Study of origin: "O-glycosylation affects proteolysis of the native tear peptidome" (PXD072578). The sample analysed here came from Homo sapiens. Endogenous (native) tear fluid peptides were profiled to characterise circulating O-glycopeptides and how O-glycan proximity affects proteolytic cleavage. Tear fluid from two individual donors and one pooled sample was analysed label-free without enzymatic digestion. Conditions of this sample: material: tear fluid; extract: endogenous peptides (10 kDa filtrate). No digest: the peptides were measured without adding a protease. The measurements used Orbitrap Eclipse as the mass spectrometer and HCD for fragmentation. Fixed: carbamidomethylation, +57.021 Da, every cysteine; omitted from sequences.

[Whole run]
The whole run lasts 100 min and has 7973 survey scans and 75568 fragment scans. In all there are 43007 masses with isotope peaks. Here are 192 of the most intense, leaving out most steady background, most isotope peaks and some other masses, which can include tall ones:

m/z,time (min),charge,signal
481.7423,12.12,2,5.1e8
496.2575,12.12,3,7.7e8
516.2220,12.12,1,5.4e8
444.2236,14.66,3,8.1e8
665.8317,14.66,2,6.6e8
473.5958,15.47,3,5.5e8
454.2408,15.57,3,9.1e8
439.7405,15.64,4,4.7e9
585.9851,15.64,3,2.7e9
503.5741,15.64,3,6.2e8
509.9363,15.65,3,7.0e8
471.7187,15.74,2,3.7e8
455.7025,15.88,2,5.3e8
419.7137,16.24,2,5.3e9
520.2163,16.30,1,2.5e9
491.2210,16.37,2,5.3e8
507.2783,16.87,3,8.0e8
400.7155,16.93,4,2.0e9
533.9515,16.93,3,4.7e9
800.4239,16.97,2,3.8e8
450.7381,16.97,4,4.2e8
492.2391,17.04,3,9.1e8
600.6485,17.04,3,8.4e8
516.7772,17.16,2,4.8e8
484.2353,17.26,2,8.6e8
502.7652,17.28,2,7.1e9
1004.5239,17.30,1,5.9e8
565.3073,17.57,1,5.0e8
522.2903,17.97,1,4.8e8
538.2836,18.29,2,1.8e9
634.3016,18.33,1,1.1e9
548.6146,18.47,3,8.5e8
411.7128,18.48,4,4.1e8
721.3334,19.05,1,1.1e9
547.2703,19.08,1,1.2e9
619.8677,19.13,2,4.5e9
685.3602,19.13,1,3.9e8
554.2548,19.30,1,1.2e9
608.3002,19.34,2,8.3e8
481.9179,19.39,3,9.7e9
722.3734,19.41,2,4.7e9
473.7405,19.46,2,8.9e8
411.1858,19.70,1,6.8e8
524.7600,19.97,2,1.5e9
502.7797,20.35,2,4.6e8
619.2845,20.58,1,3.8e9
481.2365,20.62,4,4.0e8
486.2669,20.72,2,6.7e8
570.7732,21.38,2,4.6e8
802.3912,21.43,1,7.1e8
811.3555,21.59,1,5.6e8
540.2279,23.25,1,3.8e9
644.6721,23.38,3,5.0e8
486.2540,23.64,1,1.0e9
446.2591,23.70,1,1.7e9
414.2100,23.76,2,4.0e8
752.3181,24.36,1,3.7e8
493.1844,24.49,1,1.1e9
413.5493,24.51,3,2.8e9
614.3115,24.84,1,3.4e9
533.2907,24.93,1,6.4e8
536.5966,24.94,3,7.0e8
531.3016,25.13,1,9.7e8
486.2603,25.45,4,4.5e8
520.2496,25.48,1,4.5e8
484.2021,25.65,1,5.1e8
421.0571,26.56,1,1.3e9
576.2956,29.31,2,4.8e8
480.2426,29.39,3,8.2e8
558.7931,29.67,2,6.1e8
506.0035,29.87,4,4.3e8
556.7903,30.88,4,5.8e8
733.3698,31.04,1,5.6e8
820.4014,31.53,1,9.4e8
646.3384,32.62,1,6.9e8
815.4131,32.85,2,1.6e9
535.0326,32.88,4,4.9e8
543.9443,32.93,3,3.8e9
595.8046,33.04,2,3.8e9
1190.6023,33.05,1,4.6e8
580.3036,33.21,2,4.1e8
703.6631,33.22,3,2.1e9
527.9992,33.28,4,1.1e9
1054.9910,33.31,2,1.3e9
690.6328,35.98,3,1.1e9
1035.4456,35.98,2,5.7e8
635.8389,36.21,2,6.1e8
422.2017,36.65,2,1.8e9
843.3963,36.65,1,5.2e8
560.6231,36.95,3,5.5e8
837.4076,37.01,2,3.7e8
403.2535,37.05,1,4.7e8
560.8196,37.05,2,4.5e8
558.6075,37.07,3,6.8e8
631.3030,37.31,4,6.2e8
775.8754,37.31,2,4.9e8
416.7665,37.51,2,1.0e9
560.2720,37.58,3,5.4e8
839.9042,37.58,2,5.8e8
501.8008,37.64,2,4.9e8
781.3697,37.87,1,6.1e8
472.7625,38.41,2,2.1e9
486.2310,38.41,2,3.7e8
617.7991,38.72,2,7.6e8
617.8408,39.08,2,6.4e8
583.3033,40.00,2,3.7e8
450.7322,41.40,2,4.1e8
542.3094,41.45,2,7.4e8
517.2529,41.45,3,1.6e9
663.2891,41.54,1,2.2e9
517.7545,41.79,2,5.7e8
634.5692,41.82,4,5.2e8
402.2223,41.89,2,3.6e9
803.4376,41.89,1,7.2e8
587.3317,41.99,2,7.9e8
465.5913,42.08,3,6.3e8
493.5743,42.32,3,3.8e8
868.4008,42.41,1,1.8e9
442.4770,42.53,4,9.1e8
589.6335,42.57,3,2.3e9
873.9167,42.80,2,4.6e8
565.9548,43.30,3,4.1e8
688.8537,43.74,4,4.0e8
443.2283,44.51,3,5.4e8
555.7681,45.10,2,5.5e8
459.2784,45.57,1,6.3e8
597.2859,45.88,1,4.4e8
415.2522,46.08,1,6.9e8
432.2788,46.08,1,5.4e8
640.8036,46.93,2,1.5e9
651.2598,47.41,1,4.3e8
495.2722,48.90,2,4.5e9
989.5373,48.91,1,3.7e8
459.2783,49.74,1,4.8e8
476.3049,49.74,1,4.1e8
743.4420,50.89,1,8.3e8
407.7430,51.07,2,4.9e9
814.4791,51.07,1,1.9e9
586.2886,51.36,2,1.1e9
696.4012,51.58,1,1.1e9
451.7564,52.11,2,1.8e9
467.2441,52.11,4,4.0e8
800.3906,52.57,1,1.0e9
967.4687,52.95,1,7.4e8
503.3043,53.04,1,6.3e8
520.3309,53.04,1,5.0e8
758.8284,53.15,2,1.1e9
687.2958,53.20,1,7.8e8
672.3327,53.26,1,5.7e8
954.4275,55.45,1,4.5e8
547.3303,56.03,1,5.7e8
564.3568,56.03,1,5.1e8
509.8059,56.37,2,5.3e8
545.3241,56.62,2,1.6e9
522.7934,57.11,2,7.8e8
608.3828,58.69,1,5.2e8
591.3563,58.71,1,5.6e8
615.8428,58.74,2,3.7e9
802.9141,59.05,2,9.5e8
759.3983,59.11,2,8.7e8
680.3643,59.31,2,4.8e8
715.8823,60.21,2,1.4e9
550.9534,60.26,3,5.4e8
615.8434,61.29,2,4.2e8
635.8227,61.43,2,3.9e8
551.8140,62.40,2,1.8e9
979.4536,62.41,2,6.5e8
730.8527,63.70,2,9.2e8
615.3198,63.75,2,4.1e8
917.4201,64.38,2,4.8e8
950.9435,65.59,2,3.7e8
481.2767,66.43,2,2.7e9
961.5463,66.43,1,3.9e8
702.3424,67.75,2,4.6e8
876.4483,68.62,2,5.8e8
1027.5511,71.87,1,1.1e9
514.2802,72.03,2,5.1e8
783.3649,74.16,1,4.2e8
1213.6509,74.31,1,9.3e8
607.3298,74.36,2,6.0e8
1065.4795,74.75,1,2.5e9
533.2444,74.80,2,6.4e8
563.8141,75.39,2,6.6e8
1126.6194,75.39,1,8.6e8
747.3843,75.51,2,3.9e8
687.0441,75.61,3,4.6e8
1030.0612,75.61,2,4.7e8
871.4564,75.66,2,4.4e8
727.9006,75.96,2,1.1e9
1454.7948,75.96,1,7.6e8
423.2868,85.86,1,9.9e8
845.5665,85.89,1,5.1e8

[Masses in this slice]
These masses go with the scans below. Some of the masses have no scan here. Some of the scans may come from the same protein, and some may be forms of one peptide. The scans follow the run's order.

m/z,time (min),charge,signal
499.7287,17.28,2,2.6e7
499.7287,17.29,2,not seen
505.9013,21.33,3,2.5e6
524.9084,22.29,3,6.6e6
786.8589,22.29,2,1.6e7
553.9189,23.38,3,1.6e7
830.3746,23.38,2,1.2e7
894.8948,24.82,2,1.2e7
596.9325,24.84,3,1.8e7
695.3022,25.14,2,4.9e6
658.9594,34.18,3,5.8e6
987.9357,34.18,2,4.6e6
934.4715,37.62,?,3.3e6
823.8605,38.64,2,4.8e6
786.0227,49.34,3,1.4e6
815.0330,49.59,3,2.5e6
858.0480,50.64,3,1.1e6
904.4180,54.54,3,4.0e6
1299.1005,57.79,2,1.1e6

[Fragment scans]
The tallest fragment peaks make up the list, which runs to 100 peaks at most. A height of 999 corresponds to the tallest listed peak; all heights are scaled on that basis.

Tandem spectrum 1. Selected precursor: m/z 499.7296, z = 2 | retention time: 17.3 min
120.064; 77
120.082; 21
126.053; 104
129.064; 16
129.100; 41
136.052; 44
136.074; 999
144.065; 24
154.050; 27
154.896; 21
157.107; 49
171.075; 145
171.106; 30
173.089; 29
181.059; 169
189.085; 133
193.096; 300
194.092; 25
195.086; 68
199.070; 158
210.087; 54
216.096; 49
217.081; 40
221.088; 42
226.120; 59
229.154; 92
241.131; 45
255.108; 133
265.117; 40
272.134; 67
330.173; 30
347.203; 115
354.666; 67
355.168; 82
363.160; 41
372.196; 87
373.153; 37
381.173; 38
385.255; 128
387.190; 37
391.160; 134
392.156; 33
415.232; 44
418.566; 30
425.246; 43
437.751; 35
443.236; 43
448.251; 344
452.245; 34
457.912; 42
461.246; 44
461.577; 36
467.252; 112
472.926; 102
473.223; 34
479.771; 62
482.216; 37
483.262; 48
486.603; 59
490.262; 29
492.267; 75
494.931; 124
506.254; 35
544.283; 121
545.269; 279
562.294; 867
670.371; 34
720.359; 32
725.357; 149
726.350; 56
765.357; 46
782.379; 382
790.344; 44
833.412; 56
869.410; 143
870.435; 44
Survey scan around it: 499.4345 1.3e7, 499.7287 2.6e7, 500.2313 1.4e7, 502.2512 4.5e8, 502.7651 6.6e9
Interpreted peaks: 136.07 immonium Y | 562.29 y5 | 782.38 y7 | 448.25 y4 | 545.27 y5-17 | 199.07 b2-18 | 725.36 y6 | 869.41 y8 | 189.09 a2 | 544.28 y5-18 | 347.20 y3 | 372.20 internal NTR | 120.06 y1 | 354.67 y6-17(2+) | 216.10 internal NT | 765.36 y7-17 | 790.34 b7-18 | 443.24 internal NTRA | 217.08 b2 | 330.17 y3-17
Likeliest peptide: ESGYNTRAT, near certain
From: Lysozyme C (LYZ, P61626)

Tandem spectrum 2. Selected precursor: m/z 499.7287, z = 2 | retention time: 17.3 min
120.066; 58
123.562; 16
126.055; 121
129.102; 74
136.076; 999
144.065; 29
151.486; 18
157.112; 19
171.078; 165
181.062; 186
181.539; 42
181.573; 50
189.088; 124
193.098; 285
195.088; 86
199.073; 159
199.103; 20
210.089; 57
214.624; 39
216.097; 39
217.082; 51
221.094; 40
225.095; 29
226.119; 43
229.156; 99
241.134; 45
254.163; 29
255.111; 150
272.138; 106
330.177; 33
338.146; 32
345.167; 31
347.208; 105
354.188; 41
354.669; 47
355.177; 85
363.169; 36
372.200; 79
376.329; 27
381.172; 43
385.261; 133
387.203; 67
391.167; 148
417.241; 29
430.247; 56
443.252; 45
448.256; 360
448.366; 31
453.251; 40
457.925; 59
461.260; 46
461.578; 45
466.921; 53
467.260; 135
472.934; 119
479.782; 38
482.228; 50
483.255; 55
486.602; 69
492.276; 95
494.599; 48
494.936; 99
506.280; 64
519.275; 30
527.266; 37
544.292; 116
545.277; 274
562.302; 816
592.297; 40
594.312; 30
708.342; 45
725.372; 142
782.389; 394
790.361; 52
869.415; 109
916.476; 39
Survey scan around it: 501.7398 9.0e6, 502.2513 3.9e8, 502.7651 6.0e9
Same precursor as scan 1 and at about the same time. The peaks in common include scan 1's b2, y1, y3, y4, y5, y6, y7 and y8.
Interpreted peaks: 136.08 immonium Y | 562.30 y5 | 782.39 y7 | 448.26 y4 | 193.10 internal GY-28 | 545.28 y5-17 | 199.07 b2-18 | 725.37 y6 | 189.09 a2 | 544.29 y5-18 | 869.42 y8 | 347.21 y3 | 120.07 y1 | 430.25 y4-18 | 790.36 b7-18 | 217.08 b2 | 354.67 y6-17(2+) | 708.34 y6-17 | 354.19 y6-18(2+) | 221.09 internal GY | 330.18 y3-17
Likeliest peptide: ESGYNTRAT, near certain
From: Lysozyme C (LYZ, P61626)

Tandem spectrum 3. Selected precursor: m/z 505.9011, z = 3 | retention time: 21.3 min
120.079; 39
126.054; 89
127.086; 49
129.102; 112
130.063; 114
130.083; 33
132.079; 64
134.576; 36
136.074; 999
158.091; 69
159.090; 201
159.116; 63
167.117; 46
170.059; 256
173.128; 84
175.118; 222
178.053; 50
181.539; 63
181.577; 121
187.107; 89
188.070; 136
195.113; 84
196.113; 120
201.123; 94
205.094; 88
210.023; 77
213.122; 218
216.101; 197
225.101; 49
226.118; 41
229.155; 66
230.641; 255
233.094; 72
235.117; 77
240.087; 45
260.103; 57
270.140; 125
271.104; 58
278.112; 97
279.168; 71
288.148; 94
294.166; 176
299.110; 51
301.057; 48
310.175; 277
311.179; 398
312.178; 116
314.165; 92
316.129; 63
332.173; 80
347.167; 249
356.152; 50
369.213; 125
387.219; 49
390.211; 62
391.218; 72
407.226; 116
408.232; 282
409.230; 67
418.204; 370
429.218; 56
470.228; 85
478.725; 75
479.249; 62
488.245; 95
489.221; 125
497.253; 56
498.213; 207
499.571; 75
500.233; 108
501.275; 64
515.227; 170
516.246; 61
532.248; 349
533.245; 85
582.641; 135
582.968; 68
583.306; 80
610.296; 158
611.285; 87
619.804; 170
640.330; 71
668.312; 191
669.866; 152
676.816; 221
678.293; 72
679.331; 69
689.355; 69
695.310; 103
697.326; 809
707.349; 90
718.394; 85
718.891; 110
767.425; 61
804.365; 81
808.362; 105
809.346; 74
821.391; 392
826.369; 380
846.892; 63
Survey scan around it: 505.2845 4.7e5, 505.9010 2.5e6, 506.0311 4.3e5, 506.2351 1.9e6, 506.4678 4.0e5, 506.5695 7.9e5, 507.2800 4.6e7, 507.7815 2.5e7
Interpreted peaks: 136.07 immonium Y | 821.39 b7 | 418.20 y4 | 532.25 y5 | 347.17 y3 | 175.12 y1 | 676.82 y12(2+) | 668.31 y12-17(2+) | 515.23 y5-17 | 619.80 y11(2+) | 500.23 p-17(3+) | 695.31 y6 | 278.11 b2 | 707.35 b6 | 611.29 y11-17(2+) | 804.37 b7-17 | 809.35 y7 | 678.29 y6-17 | 158.09 y1-17 | 260.10 b2-18
Likeliest peptide: YNTRATNYNAGDR, near certain
From: Lysozyme C (LYZ, P61626)

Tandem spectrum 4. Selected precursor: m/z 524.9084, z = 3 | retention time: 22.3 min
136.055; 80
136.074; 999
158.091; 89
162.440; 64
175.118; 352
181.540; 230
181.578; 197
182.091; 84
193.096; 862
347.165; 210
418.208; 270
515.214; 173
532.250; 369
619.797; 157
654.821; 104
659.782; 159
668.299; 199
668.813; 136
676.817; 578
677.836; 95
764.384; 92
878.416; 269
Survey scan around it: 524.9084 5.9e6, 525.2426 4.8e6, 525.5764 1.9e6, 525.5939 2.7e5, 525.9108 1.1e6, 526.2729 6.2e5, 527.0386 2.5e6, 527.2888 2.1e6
Compared with scan 3, this peptide measures about 57.02 Da heavier. Shared peaks include that scan's y1, y3, y4, y5, y11(2+) and y12(2+). Moved by the same mass: scan 3's b7 to 878.42 (b8 here).
Interpreted peaks: 136.07 immonium Y | 193.10 a2 | 676.82 y12(2+) | 532.25 y5 | 175.12 y1 | 418.21 y4 | 878.42 b8 | 347.17 y3 | 668.30 y12-17(2+) | 515.21 y5-17 | 619.80 y11(2+) | 158.09 y1-17
Likeliest peptide: GYNTRATNYNAGDR, near certain
From: Lysozyme C (LYZ, P61626)

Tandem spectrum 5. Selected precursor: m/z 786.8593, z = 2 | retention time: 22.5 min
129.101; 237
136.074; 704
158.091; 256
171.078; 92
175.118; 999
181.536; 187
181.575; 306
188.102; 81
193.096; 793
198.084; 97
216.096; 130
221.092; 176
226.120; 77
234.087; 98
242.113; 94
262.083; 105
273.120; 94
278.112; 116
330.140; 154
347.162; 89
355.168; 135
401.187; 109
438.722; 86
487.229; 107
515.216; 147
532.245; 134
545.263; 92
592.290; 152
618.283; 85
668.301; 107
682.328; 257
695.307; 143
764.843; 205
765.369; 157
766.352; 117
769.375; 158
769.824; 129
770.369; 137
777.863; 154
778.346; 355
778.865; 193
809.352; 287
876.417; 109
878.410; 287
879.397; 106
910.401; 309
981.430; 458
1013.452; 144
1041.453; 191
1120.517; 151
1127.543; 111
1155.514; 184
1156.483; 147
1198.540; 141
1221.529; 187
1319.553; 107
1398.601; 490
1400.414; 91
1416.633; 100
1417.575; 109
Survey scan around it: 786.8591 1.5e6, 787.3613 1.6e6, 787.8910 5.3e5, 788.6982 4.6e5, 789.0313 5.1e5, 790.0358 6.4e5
The same neutral mass as scan 4, in a different charge state and at about the same time. Shared peaks include that scan's b8, y1, y3 and y5.
Interpreted peaks: 175.12 y1 | 193.10 a2 | 136.07 immonium Y | 1398.60 b13 | 981.43 y9 | 778.35 p-17(2+) | 910.40 y8 | 878.41 b8 | 809.35 y7 | 158.09 y1-17 | 1155.51 b10 | 221.09 b2 | 777.86 p-18(2+) | 330.14 y3-17 | 592.29 b5 | 1120.52 y10-17 | 515.22 y5-17 | 695.31 y6 | 532.25 y5 | 216.10 internal NT | 278.11 internal YN | 668.30 y12-17(2+) | 273.12 y2-17 | 347.16 y3 | 188.10 internal NT-28
Likeliest peptide: GYNTRATNYNAGDR, near certain
From: Lysozyme C (LYZ, P61626)

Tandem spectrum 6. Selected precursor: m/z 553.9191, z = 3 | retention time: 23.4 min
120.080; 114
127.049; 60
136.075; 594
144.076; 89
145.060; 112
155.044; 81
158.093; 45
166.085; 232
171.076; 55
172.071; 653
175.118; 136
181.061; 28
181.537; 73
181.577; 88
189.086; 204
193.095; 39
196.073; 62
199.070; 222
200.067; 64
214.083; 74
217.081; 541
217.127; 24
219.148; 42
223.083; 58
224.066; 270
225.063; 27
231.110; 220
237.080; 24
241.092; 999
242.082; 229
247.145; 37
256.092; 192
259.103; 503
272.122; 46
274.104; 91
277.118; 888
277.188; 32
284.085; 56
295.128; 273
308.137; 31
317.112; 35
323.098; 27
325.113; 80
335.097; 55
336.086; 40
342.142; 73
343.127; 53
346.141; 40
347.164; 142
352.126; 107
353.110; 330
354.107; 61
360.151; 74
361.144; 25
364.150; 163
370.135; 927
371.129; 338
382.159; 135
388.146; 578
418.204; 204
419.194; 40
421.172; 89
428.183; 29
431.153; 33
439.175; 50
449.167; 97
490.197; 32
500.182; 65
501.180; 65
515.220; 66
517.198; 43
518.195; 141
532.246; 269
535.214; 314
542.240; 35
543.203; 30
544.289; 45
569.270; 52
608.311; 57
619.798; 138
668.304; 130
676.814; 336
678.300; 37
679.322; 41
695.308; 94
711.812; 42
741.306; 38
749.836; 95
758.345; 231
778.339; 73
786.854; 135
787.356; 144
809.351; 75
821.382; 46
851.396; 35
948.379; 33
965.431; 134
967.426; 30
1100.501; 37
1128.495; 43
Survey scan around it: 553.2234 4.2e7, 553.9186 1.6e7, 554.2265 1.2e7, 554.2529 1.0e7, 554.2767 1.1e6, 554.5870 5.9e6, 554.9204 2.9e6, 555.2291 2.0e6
Against scan 5, the neutral mass is about 87.03 Da heavier. The peaks in common include scan 5's y1, y3, y5, y6 and y7. Moved by the same mass: that scan's b5 to 679.32 (b6 here), b8 to 965.43 (b9 here).
Interpreted peaks: 136.08 immonium Y | 676.81 y12(2+) | 532.25 y5 | 758.35 y13(2+) | 418.20 y4 | 787.36 y14(2+) iso1 | 347.16 y3 | 619.80 y11(2+) | 175.12 y1 | 786.85 y14(2+) | 965.43 b9 | 668.30 y12-17(2+) | 145.06 b2 | 749.84 y13-17(2+) | 695.31 y6 | 809.35 y7 | 778.34 y14-17(2+) | 515.22 y5-17 | 127.05 b2-18 | 569.27 y10(2+) | 158.09 y1-17 | 1128.50 b10 | 679.32 b6 | 1100.50 a10 | 851.40 b8
Likeliest peptide: SGYNTRATNYNAGDR, near certain
From: Lysozyme C (LYZ, P61626)

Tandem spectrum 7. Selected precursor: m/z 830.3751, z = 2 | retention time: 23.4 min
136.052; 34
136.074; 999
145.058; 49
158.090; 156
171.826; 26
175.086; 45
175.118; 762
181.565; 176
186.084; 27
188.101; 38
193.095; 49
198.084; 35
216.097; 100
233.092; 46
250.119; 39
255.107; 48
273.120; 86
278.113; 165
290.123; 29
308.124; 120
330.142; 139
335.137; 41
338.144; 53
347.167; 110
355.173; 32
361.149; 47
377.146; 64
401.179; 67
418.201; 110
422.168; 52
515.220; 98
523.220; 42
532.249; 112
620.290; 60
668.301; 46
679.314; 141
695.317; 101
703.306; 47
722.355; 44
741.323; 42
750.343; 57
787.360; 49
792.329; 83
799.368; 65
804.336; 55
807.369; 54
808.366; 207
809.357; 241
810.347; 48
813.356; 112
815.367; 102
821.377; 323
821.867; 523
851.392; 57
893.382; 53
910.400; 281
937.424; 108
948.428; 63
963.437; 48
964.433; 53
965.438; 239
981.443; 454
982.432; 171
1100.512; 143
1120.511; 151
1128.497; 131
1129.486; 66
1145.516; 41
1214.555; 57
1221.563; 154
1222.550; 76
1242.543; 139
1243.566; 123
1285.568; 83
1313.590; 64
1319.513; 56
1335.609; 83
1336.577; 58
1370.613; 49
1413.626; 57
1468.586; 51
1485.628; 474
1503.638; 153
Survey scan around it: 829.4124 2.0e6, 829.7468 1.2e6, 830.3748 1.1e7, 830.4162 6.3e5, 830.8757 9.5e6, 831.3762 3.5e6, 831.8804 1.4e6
The same neutral mass as scan 6, in a different charge state and at about the same time. Recurring here: that scan's b9, b10, y1, y3, y4, y5, y6 and y7.
Interpreted peaks: 136.07 immonium Y | 175.12 y1 | 821.87 p-17(2+) | 1485.63 b14 | 981.44 y9 | 821.38 p-18(2+) | 910.40 y8 | 809.36 y7 | 965.44 b9 | 278.11 internal YN | 158.09 y1-17 | 1221.56 y11-17 | 1120.51 y10-17 | 1100.51 a10 | 679.31 b6 | 330.14 y3-17 | 1242.54 b11 | 1128.50 b10 | 308.12 b3 | 532.25 y5 | 418.20 y4 | 347.17 y3 | 695.32 y6 | 216.10 internal NT | 515.22 y5-17 | 273.12 y2-17 | 792.33 y7-17 | 1335.61 y12-17 | 401.18 y4-17 | 1313.59 b12 | 948.43 b9-17 | 750.34 b7 | 851.39 b8 | 1214.56 a11 | 964.43 y9-18 iso1 | 893.38 y8-17 | 422.17 b4 | 1468.59 b14-17 | 1370.61 b13 | 963.44 y9-18 | 668.30 y12-17(2+) | 722.36 a7 | 523.22 b5 | 335.14 internal GYN | 250.12 internal YN-28 | 188.10 internal NT-28
Likeliest peptide: SGYNTRATNYNAGDR, near certain
From: Lysozyme C (LYZ, P61626)

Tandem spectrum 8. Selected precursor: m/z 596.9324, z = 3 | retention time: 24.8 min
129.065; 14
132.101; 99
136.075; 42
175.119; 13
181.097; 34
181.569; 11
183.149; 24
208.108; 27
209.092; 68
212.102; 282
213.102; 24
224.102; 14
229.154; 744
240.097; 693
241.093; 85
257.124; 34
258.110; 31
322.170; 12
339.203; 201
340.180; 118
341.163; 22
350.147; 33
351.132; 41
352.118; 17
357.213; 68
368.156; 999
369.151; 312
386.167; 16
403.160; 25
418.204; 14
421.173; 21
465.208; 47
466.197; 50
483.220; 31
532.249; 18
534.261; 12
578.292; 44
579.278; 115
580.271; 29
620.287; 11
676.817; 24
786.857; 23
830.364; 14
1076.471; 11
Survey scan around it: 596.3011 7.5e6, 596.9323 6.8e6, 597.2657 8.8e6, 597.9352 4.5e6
Relative to scan 7, the neutral mass is about 129.04 Da heavier. Recurring here: scan 7's y1, y4 and y5.
Interpreted peaks: 136.08 immonium Y | 258.11 y5-17(2+) | 676.82 y12(2+) | 786.86 y14(2+) | 532.25 y5 | 418.20 y4 | 175.12 y1 | 1076.47 b10-18
Likeliest peptide: ESGYNTRATNYNAGDR, very likely
From: Lysozyme C (LYZ, P61626)

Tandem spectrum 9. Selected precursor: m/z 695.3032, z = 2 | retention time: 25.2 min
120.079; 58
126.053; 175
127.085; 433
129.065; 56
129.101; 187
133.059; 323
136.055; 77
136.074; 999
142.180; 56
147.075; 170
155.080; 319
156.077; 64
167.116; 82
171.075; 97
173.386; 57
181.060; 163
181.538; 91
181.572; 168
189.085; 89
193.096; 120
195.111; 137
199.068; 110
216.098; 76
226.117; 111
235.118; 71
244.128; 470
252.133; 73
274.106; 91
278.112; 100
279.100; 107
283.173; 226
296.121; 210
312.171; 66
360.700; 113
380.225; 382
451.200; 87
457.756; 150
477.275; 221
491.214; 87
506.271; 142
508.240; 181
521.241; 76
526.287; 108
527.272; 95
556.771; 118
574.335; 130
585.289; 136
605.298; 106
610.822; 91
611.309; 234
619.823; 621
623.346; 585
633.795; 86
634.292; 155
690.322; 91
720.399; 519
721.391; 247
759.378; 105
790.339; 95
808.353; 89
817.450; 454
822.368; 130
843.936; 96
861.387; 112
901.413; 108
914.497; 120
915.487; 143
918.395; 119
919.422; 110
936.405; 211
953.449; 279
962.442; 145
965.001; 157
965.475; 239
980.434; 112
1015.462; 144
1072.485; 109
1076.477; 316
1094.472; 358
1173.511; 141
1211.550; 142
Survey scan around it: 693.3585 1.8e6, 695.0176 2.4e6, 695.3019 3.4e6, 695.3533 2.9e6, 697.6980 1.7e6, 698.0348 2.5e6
Interpreted peaks: 136.07 immonium Y | 1094.47 b10 | 133.06 y1 | 1076.48 b10-18 | 953.45 y8 | 936.41 y8-17 | 296.12 y2 | 962.44 b9-18 | 1173.51 y10 | 822.37 y7-17 | 980.43 b9 | 861.39 b8-18 | 199.07 b2-18 | 279.10 y2-17 | 278.11 y2-18 | 790.34 b7-18 | 274.11 b3 | 189.09 a2 | 808.35 b7
Likeliest peptide: ESGYNTRATNYN, near certain
From: Lysozyme C (LYZ, P61626)
Likely also present: GPPQQGGHQQGPPPPPPGKPQ (3+, m/z 695.02): 147.08 y1 | 155.08 b2 | 244.13 y2 | 252.13 b3 | 623.35 y6 | 720.40 y7 | 817.45 y8 | 914.50 y9 | 1015.46 b10 | 1072.49 b11

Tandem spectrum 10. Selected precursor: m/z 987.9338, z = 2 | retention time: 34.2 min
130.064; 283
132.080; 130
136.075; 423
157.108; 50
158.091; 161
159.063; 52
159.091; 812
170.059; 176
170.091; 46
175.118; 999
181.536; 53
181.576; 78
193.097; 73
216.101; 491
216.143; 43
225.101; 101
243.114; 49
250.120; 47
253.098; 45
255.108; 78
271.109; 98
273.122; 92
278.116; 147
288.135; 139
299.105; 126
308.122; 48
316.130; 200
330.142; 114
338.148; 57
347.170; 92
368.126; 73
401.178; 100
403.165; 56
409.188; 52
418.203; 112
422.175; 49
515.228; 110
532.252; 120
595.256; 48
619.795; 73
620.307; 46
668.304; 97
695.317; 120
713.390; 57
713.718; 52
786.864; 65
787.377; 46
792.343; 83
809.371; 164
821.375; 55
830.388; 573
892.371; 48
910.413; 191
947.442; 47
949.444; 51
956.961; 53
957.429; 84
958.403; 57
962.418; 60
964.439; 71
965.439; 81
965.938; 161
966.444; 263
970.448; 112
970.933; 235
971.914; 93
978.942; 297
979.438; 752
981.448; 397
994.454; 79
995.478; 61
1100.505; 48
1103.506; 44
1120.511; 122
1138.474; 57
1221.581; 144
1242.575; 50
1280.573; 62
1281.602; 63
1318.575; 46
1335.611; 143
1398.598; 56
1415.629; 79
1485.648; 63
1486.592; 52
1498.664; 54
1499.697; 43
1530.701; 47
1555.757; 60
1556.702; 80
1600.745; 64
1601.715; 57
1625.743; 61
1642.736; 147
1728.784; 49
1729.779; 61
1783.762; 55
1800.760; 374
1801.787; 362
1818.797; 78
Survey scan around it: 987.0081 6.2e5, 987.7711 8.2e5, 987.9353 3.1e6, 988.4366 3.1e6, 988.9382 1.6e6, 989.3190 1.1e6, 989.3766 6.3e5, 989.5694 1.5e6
Compared with scan 8, this peptide measures about 186.08 Da heavier. Shared peaks include scan 8's y1, y4, y5 and y14(2+).
Interpreted peaks: 175.12 y1 | 159.09 immonium W | 979.44 p-17(2+) | 830.39 y15(2+) | 216.10 internal NT | 136.08 immonium Y | 981.45 y9 | 1800.76 b16 | 978.94 p-18(2+) | 966.44 a8 | 316.13 b2 | 910.41 y8 | 809.37 y7 | 158.09 y1-17 | 278.12 internal YN | 1642.74 y15-17 | 1221.58 y11-17 | 1335.61 y12-17 | 288.14 a2 | 1120.51 y10-17 | 532.25 y5 | 695.32 y6 | 330.14 y3-17 | 418.20 y4 | 515.23 y5-17 | 401.18 y4-17 | 668.30 y12-17(2+) | 273.12 y2-17 | 347.17 y3 | 792.34 y7-17 | 994.45 b8 | 619.80 y11(2+) | 786.86 y14(2+) | 1280.57 b11 | 403.17 b3 | 1783.76 b16-17 | 821.38 y15-18(2+) | 1498.66 y13-17 | 157.11 y1-18 | 892.37 b16-17(2+) | 250.12 internal YN-28
Likeliest peptide: WESGYNTRATNYNAGDR, near certain
From: Lysozyme C (LYZ, P61626)

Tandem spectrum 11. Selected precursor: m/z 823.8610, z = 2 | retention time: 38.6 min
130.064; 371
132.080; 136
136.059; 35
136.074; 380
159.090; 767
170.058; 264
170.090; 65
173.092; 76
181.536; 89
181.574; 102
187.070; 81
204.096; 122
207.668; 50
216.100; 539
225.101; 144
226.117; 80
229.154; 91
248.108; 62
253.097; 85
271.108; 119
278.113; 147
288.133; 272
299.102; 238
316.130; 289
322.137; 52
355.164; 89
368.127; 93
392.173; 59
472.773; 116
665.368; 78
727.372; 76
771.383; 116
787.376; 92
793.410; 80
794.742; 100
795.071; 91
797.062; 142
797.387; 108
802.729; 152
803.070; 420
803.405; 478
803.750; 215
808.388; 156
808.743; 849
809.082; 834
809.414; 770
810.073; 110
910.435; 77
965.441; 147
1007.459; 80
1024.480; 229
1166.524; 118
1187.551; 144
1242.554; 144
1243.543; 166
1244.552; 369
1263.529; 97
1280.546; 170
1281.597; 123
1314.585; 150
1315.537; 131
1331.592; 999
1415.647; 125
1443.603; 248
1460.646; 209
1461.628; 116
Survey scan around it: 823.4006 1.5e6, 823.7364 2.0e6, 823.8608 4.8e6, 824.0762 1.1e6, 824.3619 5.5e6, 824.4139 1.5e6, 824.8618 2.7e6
Interpreted peaks: 1331.59 y12 | 159.09 immonium W | 136.07 immonium Y | 1244.55 y11 | 316.13 b2 | 288.13 a2 | 1443.60 b12 | 1024.48 y9 | 1460.65 y13 | 1280.55 b11 | 1314.59 y12-17 | 1187.55 y10 | 204.10 y2 | 1166.52 b10 | 1263.53 b11-17 | 187.07 y2-17 | 1007.46 y9-17 | 910.44 y8
Likeliest peptide: WESGYNTRATNYNA, near certain
From: Lysozyme C (LYZ, P61626)

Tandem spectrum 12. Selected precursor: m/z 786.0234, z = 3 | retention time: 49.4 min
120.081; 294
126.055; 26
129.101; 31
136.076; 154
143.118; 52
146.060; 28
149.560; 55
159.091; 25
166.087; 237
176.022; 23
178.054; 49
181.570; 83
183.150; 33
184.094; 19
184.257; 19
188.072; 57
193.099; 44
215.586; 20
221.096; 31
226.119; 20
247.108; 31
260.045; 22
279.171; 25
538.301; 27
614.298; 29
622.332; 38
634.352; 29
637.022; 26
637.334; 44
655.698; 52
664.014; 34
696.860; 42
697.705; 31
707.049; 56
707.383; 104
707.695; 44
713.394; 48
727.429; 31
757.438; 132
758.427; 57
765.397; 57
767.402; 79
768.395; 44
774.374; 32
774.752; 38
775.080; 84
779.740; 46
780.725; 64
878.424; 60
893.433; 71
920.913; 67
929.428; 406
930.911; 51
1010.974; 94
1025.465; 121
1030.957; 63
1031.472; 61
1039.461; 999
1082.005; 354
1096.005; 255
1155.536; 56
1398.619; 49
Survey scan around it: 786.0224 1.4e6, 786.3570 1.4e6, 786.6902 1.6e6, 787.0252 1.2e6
Relative to scan 5, this peptide measures about 783.34 Da heavier. Shared peaks include scan 5's b2, b8, b10 and b13.
Interpreted peaks: 1039.46 b19(2+) | 929.43 b17(2+) | 120.08 immonium F | 1096.01 b20(2+) | 166.09 y1 | 136.08 immonium Y | 920.91 b17-17(2+) | 1030.96 b19-17(2+) | 878.42 b8 | 1155.54 b10 | 1398.62 b13 | 193.10 a2 | 221.10 b2 | 614.30 y5 | 279.17 y2
Likeliest peptide: GYNTRATNYNAGDRSTDYGIF, very likely
From: Lysozyme C (LYZ, P61626)

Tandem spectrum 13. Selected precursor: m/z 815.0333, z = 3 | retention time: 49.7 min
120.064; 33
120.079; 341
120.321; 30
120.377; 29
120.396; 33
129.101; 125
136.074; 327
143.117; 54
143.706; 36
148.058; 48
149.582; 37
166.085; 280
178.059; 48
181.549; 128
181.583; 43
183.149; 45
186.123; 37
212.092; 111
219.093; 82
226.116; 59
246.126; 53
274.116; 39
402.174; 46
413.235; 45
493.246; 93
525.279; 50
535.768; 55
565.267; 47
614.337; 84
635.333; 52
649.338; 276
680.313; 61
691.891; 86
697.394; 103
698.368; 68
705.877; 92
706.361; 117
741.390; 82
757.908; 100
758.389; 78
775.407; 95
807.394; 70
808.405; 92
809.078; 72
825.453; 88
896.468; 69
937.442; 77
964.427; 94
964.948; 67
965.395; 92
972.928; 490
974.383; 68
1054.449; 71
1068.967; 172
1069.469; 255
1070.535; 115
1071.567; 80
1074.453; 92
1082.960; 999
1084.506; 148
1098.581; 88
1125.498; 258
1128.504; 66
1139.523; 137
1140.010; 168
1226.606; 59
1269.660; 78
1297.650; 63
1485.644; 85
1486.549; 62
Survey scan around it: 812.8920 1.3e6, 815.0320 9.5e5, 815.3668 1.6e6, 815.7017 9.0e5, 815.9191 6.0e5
Compared with scan 12, this peptide measures about 87.03 Da heavier. The peaks in common include that scan's y1. Shifted by that mass, divided by the ion's charge: that scan's b13 to 1485.64 (b14 here), b17(2+) to 972.93 (b18(2+) here), b19(2+) to 1082.96 (b20(2+) here), b20(2+) to 1139.52 (b21(2+) here).
Interpreted peaks: 1082.96 b20(2+) | 972.93 b18(2+) | 120.08 immonium F | 136.07 immonium Y | 166.09 y1 | 1139.52 b21(2+) | 964.43 b18-17(2+) | 1074.45 b20-17(2+) | 1485.64 b14 | 1054.45 b19(2+) | 1128.50 b10
Likeliest peptide: SGYNTRATNYNAGDRSTDYGIF, very likely
From: Lysozyme C (LYZ, P61626)

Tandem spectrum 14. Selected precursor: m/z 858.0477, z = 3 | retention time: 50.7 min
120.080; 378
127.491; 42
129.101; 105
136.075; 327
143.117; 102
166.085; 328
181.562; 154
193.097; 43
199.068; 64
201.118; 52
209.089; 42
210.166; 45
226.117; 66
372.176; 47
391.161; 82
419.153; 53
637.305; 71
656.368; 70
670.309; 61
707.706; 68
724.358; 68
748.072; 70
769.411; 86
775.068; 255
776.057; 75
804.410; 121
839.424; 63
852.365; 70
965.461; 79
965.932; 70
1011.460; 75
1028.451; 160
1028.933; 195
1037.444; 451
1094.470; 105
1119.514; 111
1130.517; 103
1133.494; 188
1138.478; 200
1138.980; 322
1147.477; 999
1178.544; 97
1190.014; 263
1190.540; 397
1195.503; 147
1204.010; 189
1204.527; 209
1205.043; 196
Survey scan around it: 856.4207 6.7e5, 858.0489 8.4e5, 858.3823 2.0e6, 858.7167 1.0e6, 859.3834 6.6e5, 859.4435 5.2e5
Relative to scan 13, this peptide measures about 129.04 Da heavier. The peaks in common include scan 13's y1. Shifted by that mass, divided by the ion's charge: scan 13's b18(2+) to 1037.44 (b19(2+) here), b20(2+) to 1147.48 (b21(2+) here).
Interpreted peaks: 1147.48 b21(2+) | 1037.44 b19(2+) | 120.08 immonium F | 166.09 y1 | 136.08 immonium Y | 1138.98 b21-17(2+) | 1138.48 b21-18(2+) | 1028.93 b19-17(2+) | 1204.01 b22(2+) | 1028.45 b19-18(2+) | 1195.50 b22-17(2+) | 1094.47 b10 | 1130.52 y10 | 1178.54 y21(2+) | 1011.46 y18(2+) | 852.37 p-17(3+) | 199.07 b2-18 | 419.15 b4-18
Likeliest peptide: ESGYNTRATNYNAGDRSTDYGIF, very likely
From: Lysozyme C (LYZ, P61626)

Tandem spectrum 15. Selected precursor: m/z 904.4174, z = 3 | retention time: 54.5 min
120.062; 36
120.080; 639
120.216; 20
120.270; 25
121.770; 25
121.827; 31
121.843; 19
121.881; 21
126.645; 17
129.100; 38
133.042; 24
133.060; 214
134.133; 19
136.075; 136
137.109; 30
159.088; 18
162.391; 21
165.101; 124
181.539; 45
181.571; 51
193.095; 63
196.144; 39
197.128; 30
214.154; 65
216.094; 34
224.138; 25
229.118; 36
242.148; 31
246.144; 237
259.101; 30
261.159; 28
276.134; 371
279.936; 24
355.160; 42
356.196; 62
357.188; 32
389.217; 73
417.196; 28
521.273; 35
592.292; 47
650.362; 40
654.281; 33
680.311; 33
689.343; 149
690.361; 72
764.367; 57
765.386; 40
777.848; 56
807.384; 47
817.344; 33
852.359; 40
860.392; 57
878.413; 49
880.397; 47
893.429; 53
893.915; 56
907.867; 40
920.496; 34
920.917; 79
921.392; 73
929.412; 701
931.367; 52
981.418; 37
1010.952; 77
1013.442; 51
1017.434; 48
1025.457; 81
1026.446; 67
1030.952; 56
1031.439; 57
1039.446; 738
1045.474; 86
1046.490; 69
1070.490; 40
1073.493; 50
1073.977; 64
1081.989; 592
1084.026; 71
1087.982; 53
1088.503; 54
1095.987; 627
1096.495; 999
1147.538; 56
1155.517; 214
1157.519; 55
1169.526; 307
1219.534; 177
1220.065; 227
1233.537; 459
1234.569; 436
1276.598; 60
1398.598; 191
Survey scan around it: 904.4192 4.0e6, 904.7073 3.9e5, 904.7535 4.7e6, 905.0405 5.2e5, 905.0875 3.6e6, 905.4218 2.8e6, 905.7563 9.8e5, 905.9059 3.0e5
Relative to scan 12, the neutral mass is about 355.18 Da heavier. The peaks in common include that scan's b8, b10, b13, b17(2+), b19(2+) and b20(2+). Moved by the same mass: that scan's y1 to 521.27 (y4 here).
Interpreted peaks: 1096.50 b20(2+) iso1 | 1039.45 b19(2+) | 929.41 b17(2+) | 120.08 immonium F | 1095.99 b20(2+) | 1233.54 b22(2+) | 276.13 internal FQ | 1169.53 b21(2+) | 246.14 y2 | 133.06 y1 | 1155.52 b10 | 1398.60 b13 | 136.08 immonium Y | 1010.95 b18(2+) | 389.22 internal IFQ | 214.15 internal QI-28 | 193.10 a2 | 860.39 b8-18 | 764.37 b7 | 1030.95 b19-17(2+) | 777.85 b14(2+) | 878.41 b8 | 592.29 b5 | 229.12 y2-17 | 521.27 y4 | 242.15 internal QI | 261.16 internal IF
Likeliest peptide: GYNTRATNYNAGDRSTDYGIFQIN, near certain
From: Lysozyme C (LYZ, P61626)

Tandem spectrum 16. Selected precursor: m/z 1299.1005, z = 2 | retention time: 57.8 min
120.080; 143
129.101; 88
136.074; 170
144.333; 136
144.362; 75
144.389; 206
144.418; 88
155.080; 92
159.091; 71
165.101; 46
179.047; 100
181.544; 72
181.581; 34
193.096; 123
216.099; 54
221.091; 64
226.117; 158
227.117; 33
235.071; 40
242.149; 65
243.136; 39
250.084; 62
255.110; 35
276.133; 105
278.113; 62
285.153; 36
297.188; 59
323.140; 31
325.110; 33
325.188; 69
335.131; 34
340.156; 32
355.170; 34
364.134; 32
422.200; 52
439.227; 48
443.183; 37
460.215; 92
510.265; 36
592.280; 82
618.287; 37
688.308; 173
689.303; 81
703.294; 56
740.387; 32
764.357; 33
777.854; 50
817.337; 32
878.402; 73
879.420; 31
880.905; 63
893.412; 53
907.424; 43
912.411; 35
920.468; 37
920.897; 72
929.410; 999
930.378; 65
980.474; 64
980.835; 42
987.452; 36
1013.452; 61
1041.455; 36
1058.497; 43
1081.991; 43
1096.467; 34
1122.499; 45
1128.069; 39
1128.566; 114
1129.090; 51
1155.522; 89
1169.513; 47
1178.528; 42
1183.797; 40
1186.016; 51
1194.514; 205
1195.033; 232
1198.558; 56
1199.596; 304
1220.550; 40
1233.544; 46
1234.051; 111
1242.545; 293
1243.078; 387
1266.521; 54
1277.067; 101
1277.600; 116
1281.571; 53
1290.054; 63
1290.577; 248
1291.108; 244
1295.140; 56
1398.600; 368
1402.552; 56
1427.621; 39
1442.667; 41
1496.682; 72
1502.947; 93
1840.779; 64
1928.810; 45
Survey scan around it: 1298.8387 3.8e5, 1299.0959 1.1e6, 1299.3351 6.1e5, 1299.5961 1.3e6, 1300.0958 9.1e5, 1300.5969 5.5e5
Relative to scan 15, this peptide measures about 114.04 Da lighter. Shared peaks include that scan's b7, b8, b10, b13, b14(2+), b17(2+), b21(2+) and b22(2+).
Interpreted peaks: 929.41 b17(2+) | 1398.60 b13 | 1199.60 y10 | 1290.58 p-17(2+) | 136.07 immonium Y | 120.08 immonium F | 193.10 a2 | 1234.05 b22(2+) iso1 | 1155.52 b10 | 592.28 b5 | 878.40 b8 | 920.90 b17-17(2+) | 242.15 y2-18 | 221.09 b2 | 1840.78 b17-17 | 1266.52 b12-17 | 777.85 b14(2+) | 1169.51 b21(2+) | 1233.54 b22(2+) | 1442.67 y13 | 243.14 y2-17 | 1041.46 b9 | 335.13 b3 | 764.36 b7 | 740.39 y6
Likeliest peptide: GYNTRATNYNAGDRSTDYGIFQI, near certain
From: Lysozyme C (LYZ, P61626)

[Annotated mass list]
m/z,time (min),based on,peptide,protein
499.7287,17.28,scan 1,ESGYNTRAT,LYZ
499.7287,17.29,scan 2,ESGYNTRAT,LYZ
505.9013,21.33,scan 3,YNTRATNYNAGDR,LYZ
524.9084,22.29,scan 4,GYNTRATNYNAGDR,LYZ
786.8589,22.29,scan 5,GYNTRATNYNAGDR,LYZ
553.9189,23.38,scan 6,SGYNTRATNYNAGDR,LYZ
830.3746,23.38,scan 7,SGYNTRATNYNAGDR,LYZ
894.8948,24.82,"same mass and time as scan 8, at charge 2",ESGYNTRATNYNAGDR,LYZ
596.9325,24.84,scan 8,ESGYNTRATNYNAGDR,LYZ
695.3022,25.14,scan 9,ESGYNTRATNYN,LYZ
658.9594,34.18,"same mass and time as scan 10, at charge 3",WESGYNTRATNYNAGDR,LYZ
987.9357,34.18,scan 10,WESGYNTRATNYNAGDR,LYZ
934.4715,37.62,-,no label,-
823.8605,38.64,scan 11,WESGYNTRATNYNA,LYZ
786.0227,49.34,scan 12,GYNTRATNYNAGDRSTDYGIF,LYZ
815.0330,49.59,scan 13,SGYNTRATNYNAGDRSTDYGIF,LYZ
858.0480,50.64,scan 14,ESGYNTRATNYNAGDRSTDYGIF,LYZ
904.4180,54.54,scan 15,GYNTRATNYNAGDRSTDYGIFQIN,LYZ
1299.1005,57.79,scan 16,GYNTRATNYNAGDRSTDYGIFQI,LYZ

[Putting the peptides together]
- Scans 1, 2, 3, 4, 5, 6, 7, 8, 9, 10, 11, 12, 13, 14, 15 and 16: 13 peptides of Lysozyme C (LYZ, P61626). These scans cover residues 52-78 of its 148 residues.